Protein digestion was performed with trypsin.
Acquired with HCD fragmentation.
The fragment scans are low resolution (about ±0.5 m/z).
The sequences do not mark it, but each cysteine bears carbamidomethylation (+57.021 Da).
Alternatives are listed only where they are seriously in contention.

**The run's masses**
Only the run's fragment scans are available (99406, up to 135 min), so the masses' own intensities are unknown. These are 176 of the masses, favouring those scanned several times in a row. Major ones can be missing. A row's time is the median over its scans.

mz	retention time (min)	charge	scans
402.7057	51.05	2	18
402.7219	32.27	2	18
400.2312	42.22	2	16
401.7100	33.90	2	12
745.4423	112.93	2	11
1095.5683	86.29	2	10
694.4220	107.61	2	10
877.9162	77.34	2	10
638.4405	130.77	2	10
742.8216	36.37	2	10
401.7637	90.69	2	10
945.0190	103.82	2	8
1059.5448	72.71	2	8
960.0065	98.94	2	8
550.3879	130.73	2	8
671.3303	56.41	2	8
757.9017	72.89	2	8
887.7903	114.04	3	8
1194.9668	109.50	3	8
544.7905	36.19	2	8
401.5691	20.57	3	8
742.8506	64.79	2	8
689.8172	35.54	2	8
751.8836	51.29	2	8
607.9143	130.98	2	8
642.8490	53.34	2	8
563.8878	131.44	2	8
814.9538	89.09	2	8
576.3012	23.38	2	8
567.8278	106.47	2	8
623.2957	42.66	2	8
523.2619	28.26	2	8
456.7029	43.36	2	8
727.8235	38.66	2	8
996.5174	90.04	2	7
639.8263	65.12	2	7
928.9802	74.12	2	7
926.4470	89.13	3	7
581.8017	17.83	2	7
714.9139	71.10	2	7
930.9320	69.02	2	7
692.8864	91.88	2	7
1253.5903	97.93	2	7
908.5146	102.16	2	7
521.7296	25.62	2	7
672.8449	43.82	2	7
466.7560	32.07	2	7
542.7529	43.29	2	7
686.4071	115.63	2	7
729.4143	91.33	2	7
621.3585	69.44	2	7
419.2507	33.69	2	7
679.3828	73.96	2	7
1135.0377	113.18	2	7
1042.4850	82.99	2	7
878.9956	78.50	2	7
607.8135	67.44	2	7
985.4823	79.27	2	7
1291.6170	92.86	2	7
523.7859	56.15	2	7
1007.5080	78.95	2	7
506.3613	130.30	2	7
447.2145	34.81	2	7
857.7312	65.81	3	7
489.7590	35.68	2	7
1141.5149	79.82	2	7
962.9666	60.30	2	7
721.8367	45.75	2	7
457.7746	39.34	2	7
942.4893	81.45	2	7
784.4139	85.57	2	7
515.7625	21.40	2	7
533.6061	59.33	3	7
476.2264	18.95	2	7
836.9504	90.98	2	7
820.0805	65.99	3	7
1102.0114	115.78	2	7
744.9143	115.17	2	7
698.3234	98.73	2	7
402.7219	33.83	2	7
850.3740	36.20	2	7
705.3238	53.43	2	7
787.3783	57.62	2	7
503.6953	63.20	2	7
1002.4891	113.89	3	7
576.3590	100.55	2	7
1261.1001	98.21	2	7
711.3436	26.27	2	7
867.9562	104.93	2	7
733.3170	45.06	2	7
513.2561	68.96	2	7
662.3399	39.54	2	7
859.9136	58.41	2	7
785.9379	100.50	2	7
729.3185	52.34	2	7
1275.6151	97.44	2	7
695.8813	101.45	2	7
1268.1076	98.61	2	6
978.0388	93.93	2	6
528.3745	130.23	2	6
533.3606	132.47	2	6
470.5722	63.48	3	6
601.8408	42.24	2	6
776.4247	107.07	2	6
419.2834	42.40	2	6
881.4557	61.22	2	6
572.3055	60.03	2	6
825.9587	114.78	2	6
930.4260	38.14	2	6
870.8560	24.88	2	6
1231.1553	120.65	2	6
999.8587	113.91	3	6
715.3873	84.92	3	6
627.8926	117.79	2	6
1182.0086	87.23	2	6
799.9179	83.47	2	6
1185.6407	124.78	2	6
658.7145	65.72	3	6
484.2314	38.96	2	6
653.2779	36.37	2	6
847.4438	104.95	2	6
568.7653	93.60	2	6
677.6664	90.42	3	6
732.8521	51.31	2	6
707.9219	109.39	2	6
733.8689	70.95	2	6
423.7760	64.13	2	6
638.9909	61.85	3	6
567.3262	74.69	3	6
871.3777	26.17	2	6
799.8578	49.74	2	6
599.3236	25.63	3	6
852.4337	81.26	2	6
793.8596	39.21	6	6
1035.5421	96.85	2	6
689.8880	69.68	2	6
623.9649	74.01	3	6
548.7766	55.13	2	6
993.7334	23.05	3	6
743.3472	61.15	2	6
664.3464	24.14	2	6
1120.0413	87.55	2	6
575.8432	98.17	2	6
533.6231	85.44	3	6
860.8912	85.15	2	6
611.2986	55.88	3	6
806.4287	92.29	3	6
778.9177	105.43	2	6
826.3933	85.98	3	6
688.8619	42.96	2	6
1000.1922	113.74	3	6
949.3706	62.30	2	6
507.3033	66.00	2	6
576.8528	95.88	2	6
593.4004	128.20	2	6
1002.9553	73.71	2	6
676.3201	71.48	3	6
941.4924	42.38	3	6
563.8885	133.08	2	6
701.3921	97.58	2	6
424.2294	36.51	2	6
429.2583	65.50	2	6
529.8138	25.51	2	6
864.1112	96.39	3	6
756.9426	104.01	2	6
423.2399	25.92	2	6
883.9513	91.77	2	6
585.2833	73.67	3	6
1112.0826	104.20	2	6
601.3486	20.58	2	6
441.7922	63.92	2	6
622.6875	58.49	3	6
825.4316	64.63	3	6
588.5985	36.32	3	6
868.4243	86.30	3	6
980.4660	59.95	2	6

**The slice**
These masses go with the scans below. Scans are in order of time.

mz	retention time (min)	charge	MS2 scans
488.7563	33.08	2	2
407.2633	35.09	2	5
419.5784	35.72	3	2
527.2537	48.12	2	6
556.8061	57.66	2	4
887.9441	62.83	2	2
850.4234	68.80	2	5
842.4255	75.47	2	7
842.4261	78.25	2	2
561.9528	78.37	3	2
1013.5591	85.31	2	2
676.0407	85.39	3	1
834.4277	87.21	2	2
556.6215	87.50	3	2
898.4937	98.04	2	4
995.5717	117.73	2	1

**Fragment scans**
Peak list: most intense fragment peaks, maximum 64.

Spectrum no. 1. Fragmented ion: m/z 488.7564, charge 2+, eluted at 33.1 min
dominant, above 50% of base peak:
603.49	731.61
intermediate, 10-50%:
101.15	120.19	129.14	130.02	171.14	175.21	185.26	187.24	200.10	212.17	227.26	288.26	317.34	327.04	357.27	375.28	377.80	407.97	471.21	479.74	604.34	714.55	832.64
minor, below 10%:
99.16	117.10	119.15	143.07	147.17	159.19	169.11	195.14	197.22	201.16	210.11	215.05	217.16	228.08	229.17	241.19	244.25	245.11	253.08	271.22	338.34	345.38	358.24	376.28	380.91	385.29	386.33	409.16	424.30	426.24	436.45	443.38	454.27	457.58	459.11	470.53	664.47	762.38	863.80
Fragment assignments:
117.10,a2
175.21,y1
271.22,y2-NH3
288.26,y2
375.28,y3
376.28,y3+i
471.21,b5-H2O
479.74,precursor-H2O^2
603.49,y5
604.34,y5+i
714.55,y6-NH3
731.61,y6
832.64,y7
Peptide: GSTQDISLR (almost certain)

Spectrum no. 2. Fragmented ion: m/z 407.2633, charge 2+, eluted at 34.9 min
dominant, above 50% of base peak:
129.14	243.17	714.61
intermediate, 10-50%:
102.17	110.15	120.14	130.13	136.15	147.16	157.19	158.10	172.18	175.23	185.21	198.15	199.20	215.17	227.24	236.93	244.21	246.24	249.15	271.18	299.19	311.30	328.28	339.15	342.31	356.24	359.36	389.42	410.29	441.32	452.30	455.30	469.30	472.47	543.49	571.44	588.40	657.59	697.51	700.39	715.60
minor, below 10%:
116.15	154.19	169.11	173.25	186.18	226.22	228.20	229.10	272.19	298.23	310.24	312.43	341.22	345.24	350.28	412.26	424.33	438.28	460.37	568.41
Fragment assignments:
129.14,a2 or y1-H2O
147.16,y1
157.19,b2
236.93,y4^2
243.17,a3
246.24,y2
271.18,b3
341.22,y3-H2O
342.31,b4
359.36,y3
438.28,b5-NH3
455.30,b5
472.47,y4
543.49,y5
568.41,b6
657.59,y6
697.51,y7-NH3
714.61,y7
715.60,y7+i
Peptide: VGNAILVK (almost certain)

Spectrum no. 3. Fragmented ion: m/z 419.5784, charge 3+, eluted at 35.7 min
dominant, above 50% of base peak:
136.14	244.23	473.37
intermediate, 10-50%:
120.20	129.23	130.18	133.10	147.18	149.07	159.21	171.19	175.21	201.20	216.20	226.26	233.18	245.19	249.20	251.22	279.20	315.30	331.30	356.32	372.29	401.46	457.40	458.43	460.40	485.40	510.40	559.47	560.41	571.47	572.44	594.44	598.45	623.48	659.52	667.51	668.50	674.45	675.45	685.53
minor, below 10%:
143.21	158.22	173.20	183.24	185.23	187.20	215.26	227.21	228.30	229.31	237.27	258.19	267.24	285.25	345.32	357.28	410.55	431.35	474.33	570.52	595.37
Fragment assignments:
129.23,y1-H2O
143.21,b3^2
147.18,y1
158.22,y3^2
226.26,y2-H2O
244.23,y2
267.24,b3-H2O
285.25,b3
315.30,y3
356.32,b4
372.29,y4
457.40,a5
473.37,y5
474.33,y5+i
485.40,b5
572.44,y6
598.45,b6
659.52,y7
667.51,b7-H2O
668.50,b7-H2O+i
685.53,b7
Peptide: KVGAELSVTGAPK (almost certain)

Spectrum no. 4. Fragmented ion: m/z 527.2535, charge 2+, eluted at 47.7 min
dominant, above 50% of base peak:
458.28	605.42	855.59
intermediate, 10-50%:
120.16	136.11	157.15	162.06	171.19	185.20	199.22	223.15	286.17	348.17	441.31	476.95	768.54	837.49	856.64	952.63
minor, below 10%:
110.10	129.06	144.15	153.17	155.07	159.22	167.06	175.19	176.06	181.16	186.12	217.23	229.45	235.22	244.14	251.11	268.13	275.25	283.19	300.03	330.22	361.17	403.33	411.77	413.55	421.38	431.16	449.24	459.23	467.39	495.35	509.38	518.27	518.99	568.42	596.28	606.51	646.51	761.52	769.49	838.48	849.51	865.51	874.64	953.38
Fragment assignments:
120.16,F immonium
136.11,Y immonium
157.15,y1-H2O
171.19,a2
175.19,y1
181.16,b2-H2O
199.22,b2
268.13,b3-H2O
286.17,b3
361.17,y3
431.16,b4-H2O
441.31,y4-NH3
449.24,b4
458.28,y4
459.23,y4+i
476.95,y8^2
568.42,a5
596.28,b5
605.42,y5
606.51,y5+i
768.54,y6
769.49,y6+i
837.49,y7-H2O
855.59,y7
856.64,y7+i
952.63,y8
Peptide: TPSYFPGER (almost certain)

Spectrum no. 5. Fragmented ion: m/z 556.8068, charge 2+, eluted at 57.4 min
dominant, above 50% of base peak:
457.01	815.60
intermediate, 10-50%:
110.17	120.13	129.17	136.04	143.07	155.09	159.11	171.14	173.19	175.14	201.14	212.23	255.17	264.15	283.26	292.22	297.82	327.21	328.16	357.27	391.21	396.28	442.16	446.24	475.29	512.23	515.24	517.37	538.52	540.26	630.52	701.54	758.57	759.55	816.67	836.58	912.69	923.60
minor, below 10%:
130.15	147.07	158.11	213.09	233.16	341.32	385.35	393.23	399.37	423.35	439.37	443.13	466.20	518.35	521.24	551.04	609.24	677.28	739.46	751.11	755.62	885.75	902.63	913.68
Fragment assignments:
173.19,a2
175.14,y1
201.14,b2
327.21,a4
341.32,y3-H2O
446.24,y4
457.01,y10^2
517.37,y5
518.35,y5+i
630.52,y6
701.54,y7
758.57,y8
759.55,y8+i
815.60,y9
816.67,y9+i
912.69,y10
913.68,y10+i
Peptide: AEPGGALASLAR (almost certain)

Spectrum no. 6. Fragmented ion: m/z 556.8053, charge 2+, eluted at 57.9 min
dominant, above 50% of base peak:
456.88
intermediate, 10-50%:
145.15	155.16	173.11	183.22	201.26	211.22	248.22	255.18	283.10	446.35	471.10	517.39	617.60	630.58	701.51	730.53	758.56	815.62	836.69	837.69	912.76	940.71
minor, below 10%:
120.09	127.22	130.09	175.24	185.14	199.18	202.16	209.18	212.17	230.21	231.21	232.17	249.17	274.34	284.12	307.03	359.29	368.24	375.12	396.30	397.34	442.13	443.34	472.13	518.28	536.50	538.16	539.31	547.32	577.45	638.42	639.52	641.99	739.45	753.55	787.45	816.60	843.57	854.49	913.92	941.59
The same precursor as scan 5. Recurring here: scan 5's y4, y5, y6, y7, y8, y9, y10 and y10^2.
Fragment assignments:
173.11,a2
175.24,y1
183.22,b2-H2O
201.26,b2
359.29,y3
446.35,y4
456.88,y10^2
517.39,y5
518.28,y5+i
630.58,y6
701.51,y7
758.56,y8
815.62,y9
816.60,y9+i
912.76,y10
913.92,y10+i
Peptide: AEPGGALASLAR (almost certain)

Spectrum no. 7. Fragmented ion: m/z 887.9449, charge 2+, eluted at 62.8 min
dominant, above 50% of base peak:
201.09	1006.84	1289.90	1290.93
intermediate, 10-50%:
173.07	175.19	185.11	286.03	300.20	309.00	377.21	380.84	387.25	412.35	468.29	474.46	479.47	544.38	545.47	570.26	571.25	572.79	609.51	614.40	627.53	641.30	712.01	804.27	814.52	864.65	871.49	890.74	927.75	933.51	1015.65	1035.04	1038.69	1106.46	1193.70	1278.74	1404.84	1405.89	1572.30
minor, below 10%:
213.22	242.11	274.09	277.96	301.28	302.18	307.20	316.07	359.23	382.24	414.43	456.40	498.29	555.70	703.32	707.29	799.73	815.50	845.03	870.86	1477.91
Fragment assignments:
173.07,a2
175.19,y1
201.09,b2
300.20,b3
468.29,b5-H2O
614.40,y6-H2O
1006.84,y10
1289.90,y13
1290.93,y13+i
1404.84,y14
1405.89,y14+i
Peptide: SLVADPSVSEGTLSEGAR (highly likely)

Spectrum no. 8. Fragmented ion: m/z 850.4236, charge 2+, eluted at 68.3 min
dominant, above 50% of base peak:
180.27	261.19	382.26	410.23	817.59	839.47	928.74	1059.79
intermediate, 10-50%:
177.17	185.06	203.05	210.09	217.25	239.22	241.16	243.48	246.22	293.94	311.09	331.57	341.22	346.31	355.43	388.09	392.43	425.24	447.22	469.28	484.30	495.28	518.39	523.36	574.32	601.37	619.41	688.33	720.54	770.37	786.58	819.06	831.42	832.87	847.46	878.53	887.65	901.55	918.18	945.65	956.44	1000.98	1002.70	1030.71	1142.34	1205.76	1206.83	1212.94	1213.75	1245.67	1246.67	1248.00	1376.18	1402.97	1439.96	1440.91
Fragment assignments:
246.22,y2
261.19,b2
447.22,y4
495.28,b4
518.39,y5
688.33,y7
720.54,y13^2
817.59,y8
945.65,y9
1205.76,y11
1439.96,y13
1440.91,y13+i
Peptide: IM[+15.9949]YAM[+15.9949]LQEGLASNVK (almost certain)

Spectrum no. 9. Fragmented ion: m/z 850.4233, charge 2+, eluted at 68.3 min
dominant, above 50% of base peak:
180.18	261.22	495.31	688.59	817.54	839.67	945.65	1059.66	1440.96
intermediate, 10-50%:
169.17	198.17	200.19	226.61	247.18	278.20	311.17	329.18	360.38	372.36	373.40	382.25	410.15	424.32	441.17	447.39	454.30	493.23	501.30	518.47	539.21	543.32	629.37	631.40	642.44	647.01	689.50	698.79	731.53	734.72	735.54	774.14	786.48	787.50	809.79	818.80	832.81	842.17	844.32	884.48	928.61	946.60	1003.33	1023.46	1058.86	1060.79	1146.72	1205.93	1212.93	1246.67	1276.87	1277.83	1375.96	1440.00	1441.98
Same precursor as scan 8 and at about the same time. Shared peaks include that scan's b4, y4, y5, y7, y8, y9, y11 and y13.
Fragment assignments:
261.22,b2
360.38,y3
424.32,b3
447.39,y4
495.31,b4
518.47,y5
631.40,y6
642.44,b5
688.59,y7
689.50,y7+i
817.54,y8
928.61,y9-NH3
945.65,y9
946.60,y9+i
1058.86,y10
1205.93,y11
1276.87,y12
1440.00,y13
Peptide: IM[+15.9949]YAM[+15.9949]LQEGLASNVK (almost certain)

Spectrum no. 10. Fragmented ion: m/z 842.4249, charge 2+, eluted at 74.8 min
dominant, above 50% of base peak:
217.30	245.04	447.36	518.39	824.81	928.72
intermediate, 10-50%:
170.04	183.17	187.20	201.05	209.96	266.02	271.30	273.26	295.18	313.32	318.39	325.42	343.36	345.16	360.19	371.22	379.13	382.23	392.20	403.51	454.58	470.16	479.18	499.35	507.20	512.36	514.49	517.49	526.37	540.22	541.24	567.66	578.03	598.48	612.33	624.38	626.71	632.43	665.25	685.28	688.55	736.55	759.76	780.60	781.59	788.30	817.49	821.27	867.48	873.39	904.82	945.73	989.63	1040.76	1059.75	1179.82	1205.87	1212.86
Relative to scan 9, the neutral mass is about 16.00 Da lighter. Recurring here: scan 9's y3, y4, y5, y7, y8, y9 and y11. Moved by the same mass: that scan's b4 to 479.18.
Fragment assignments:
217.30,a2
343.36,y3-NH3
360.19,y3
447.36,y4
479.18,b4
518.39,y5
688.55,y7
817.49,y8
867.48,b7
945.73,y9
1040.76,y10-H2O
1205.87,y11
Peptide: IMYAM[+15.9949]LQEGLASNVK (almost certain)

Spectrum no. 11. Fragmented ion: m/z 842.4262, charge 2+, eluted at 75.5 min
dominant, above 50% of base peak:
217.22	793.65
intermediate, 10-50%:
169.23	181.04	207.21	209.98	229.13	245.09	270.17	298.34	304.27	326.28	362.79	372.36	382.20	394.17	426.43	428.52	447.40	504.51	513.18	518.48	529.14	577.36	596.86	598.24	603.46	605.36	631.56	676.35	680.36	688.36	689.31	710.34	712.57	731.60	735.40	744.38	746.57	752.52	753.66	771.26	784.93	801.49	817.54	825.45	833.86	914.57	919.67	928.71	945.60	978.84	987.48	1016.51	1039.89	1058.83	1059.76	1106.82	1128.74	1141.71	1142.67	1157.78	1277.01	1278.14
Same precursor as scan 10. Shared peaks include scan 10's y4, y5, y7, y8 and y9.
Fragment assignments:
217.22,a2
245.09,b2
447.40,y4
518.48,y5
603.46,y11^2
631.56,y6
688.36,y7
689.31,y7+i
817.54,y8
833.86,precursor-H2O^2
945.60,y9
1058.83,y10
1277.01,y12
1278.14,y12+i
Peptide: IMYAM[+15.9949]LQEGLASNVK (almost certain)

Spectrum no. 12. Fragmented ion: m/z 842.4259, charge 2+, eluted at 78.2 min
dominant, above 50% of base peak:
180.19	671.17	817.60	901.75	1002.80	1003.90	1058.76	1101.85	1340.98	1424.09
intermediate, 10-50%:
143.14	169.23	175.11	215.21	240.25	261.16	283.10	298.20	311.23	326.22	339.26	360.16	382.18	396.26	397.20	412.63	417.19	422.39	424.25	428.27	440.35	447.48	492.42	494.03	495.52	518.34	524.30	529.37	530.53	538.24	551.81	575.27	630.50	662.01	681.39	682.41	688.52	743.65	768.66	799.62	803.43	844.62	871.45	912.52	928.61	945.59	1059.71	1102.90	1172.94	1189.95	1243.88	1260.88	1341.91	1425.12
Same precursor as scan 11, but 3 min later. A modification may sit on another residue here, which would move the fragments between the two sites. Recurring here: that scan's y4, y5, y7, y8, y9 and y10.
Fragment assignments:
261.16,b2
360.16,y3
396.26,a3
424.25,b3
447.48,y4
495.52,b4
518.34,y5
688.52,y7
799.62,y8-H2O
817.60,y8
945.59,y9
1058.76,y10
1059.71,y10+i
1189.95,y11
1260.88,y12
1424.09,y13
1425.12,y13+i
Peptide: IM[+15.9949]YAMLQEGLASNVK (almost certain)

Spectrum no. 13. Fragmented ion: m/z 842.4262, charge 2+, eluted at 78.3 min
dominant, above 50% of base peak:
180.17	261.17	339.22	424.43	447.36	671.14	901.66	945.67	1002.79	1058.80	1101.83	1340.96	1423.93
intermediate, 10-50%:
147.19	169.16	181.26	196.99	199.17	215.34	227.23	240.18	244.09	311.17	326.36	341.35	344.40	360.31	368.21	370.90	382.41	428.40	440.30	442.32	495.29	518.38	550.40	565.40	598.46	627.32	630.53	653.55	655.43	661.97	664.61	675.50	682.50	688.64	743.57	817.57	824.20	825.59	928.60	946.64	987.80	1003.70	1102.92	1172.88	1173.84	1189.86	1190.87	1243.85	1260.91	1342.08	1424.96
Same precursor as scan 11, but 3 min later. A modification may sit on another residue here, which would move the fragments between the two sites. The peaks in common include scan 11's y4, y5, y7, y8, y9 and y10.
Fragment assignments:
147.19,y1
261.17,b2
360.31,y3
424.43,b3
447.36,y4
495.29,b4
518.38,y5
598.46,a5
688.64,y7
817.57,y8
945.67,y9
946.64,y9+i
1058.80,y10
1189.86,y11
1190.87,y11+i
1243.85,y12-NH3
1260.91,y12
1423.93,y13
1424.96,y13+i
Peptide: IM[+15.9949]YAMLQEGLASNVK (almost certain)

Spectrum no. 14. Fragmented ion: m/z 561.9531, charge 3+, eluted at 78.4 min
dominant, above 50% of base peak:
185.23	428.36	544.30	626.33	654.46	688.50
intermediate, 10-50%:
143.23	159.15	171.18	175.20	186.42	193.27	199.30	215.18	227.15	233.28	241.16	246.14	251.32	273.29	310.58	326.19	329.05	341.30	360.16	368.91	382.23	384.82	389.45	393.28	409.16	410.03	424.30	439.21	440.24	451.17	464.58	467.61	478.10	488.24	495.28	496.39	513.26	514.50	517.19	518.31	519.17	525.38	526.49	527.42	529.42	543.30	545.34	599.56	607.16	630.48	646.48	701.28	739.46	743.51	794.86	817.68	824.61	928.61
Same neutral mass as scan 12, in a different charge state and at about the same time. Shared peaks include scan 12's b3, b4, y3 and y7.
Fragment assignments:
233.28,a2
246.14,y2
360.16,y3
424.30,b3
495.28,b4
518.31,y5 or b9-H2O^2
527.42,b9^2
626.33,b5
688.50,y7
739.46,b6
Peptide: IM[+15.9949]YAMLQEGLASNVK (highly likely) / IMYAM[+15.9949]LQEGLASNVK (less likely)

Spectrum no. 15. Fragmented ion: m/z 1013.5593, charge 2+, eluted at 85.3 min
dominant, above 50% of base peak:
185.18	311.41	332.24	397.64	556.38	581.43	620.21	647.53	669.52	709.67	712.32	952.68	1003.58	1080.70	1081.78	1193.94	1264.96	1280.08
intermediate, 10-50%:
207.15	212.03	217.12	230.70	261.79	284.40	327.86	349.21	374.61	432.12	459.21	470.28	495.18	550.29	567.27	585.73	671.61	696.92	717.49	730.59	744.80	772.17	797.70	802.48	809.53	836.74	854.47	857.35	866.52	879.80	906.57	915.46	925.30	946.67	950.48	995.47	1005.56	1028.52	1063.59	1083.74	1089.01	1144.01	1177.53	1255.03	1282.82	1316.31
Fragment assignments:
556.38,y5
669.52,y6
946.67,b10
952.68,y9
1003.58,b11
1080.70,y11
1193.94,y12
1264.96,y13
Peptide: VANYATAAALGAPVSINPGLR (highly likely)

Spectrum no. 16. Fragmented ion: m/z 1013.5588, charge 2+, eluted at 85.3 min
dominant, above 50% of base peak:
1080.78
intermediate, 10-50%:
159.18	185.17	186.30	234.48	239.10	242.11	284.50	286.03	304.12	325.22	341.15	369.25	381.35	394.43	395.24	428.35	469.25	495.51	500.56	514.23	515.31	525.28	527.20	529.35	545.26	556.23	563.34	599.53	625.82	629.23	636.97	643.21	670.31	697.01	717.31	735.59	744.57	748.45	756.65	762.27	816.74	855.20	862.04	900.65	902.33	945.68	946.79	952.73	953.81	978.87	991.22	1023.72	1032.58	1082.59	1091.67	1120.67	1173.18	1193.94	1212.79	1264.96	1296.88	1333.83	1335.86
The same precursor as scan 15 and at about the same time. The peaks in common include scan 15's b10, y5, y9, y11, y12 and y13.
Fragment assignments:
556.23,y5
744.57,b8-H2O
756.65,y7
762.27,b8
946.79,b10
952.73,y9
1023.72,y10
1080.78,y11
1193.94,y12
1264.96,y13
1335.86,y14
Peptide: VANYATAAALGAPVSINPGLR (highly likely)

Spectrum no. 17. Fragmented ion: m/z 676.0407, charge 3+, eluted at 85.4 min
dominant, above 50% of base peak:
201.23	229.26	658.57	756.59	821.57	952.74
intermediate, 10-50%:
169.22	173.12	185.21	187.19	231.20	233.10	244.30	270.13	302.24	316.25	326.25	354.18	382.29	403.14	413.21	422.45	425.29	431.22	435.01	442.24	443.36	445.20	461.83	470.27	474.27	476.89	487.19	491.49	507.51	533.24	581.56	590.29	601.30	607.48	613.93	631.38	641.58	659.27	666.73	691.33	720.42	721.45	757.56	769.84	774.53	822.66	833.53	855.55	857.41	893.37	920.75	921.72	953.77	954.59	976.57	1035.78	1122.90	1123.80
Fragment assignments:
425.29,y4-NH3
431.22,b4-NH3
442.24,y4
476.89,y9^2
691.33,b7
756.59,y7
757.56,y7+i
833.53,b9
855.55,y8
952.74,y9
953.77,y9+i
Peptide: VANYATAAALGAPVSINPGLR (highly likely)

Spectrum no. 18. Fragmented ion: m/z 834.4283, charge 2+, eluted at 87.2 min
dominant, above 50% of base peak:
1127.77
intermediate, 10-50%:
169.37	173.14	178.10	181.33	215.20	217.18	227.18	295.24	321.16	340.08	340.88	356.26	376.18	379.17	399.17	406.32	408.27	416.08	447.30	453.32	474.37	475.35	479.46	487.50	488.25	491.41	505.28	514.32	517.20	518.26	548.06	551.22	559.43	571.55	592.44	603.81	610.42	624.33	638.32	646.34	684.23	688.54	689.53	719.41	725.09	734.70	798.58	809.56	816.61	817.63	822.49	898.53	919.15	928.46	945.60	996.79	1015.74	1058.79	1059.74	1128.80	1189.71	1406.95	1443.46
Compared with scan 10, this peptide measures about 15.99 Da lighter. The peaks in common include that scan's b4, y4, y5, y7 and y9. Moved by the same mass: scan 10's y11 to 1189.71.
Fragment assignments:
217.18,a2
227.18,b2-H2O
408.27,b3
447.30,y4
479.46,b4
518.26,y5
592.44,b5-H2O
610.42,b5
688.54,y7
945.60,y9
1058.79,y10
1059.74,y10+i
1189.71,y11
Peptide: IMYAMLQEGLASNVK (almost certain)

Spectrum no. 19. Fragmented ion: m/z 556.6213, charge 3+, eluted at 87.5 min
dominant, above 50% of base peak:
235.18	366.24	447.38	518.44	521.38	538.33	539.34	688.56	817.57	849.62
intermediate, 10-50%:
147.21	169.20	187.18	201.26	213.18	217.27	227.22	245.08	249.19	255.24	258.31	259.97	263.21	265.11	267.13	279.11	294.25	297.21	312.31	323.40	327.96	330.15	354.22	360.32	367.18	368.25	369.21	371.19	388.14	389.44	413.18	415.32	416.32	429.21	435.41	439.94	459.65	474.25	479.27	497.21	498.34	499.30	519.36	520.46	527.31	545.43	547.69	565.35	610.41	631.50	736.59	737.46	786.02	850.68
The same neutral mass as scan 18, at another charge and at about the same time. Recurring here: scan 18's b4, b5, y4, y5 and y7.
Fragment assignments:
147.21,y1
217.27,a2
227.22,b2-H2O
259.97,y5^2
360.32,y3
447.38,y4
479.27,b4
518.44,y5
610.41,b5
631.50,y6
688.56,y7
817.57,y8
Peptide: IMYAMLQEGLASNVK (almost certain)

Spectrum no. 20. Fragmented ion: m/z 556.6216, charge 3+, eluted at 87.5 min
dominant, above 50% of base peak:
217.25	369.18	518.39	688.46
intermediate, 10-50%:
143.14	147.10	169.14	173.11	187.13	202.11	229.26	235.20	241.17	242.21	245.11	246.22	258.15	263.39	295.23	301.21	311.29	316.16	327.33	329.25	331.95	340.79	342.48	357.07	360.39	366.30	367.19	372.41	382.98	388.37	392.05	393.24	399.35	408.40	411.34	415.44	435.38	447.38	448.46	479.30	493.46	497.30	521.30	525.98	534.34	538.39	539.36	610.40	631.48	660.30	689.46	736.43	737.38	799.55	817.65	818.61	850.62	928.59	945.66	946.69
The same precursor as scan 19 and at about the same time. Shared peaks include scan 19's b5, y1, y3, y4, y5, y6, y7 and y8.
Fragment assignments:
147.10,y1
217.25,a2
229.26,y2-NH3
246.22,y2
360.39,y3
447.38,y4
448.46,y4+i
479.30,b4
518.39,y5
610.40,b5
631.48,y6
688.46,y7
689.46,y7+i
817.65,y8
818.61,y8+i
928.59,y9-NH3
945.66,y9
Peptide: IMYAMLQEGLASNVK (almost certain)

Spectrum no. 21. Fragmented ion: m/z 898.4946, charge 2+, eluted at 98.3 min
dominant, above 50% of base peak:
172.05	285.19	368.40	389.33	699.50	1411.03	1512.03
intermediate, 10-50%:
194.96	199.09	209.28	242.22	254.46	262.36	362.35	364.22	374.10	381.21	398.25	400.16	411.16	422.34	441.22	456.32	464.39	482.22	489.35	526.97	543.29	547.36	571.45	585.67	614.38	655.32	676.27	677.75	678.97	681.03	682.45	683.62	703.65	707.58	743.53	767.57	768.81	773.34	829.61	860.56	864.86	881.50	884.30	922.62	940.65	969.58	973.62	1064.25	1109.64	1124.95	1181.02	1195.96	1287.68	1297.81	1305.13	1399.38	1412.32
Fragment assignments:
172.05,b2
285.19,b3
368.40,b4-H2O
389.33,y3
482.22,b5-NH3
585.67,y5
614.38,b6
682.45,y6-NH3
699.50,y6
743.53,b7
922.62,y8-H2O
940.65,y8
969.58,b9
1297.81,y11
1411.03,y12
1512.03,y13
Peptide: NGLTIDEIIQNPVIEK (almost certain)

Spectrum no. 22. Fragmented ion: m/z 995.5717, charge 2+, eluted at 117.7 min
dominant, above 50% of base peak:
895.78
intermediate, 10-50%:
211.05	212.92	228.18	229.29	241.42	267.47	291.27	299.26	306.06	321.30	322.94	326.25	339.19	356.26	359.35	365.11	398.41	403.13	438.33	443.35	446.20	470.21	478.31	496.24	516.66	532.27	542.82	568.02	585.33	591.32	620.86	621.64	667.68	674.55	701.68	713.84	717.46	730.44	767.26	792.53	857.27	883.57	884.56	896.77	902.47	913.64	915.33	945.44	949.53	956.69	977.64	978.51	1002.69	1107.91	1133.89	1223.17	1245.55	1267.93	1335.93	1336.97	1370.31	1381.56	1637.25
Fragment assignments:
339.19,b3-NH3
356.26,b3
359.35,y3
883.57,b8
895.78,y9
896.77,y9+i
1107.91,y11
1223.17,y12
1335.93,y13
1336.97,y13+i
Peptide: QLNLDALDLVPLPSAAALR (less likely)

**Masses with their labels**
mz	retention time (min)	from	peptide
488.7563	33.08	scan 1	GSTQDISLR
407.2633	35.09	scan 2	VGNAILVK
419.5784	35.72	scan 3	KVGAELSVTGAPK
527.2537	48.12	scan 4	TPSYFPGER
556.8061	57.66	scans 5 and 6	AEPGGALASLAR
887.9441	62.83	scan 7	SLVADPSVSEGTLSEGAR
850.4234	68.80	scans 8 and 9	IM[+15.9949]YAM[+15.9949]LQEGLASNVK
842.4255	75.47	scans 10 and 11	IMYAM[+15.9949]LQEGLASNVK
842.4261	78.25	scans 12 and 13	IM[+15.9949]YAMLQEGLASNVK
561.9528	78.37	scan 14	IM[+15.9949]YAMLQEGLASNVK (site uncertain)
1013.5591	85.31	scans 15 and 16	VANYATAAALGAPVSINPGLR
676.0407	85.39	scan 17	VANYATAAALGAPVSINPGLR
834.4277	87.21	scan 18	IMYAMLQEGLASNVK
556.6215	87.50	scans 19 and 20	IMYAMLQEGLASNVK
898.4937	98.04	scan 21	NGLTIDEIIQNPVIEK
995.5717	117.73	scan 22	QLNLDALDLVPLPSAAALR (only a guess)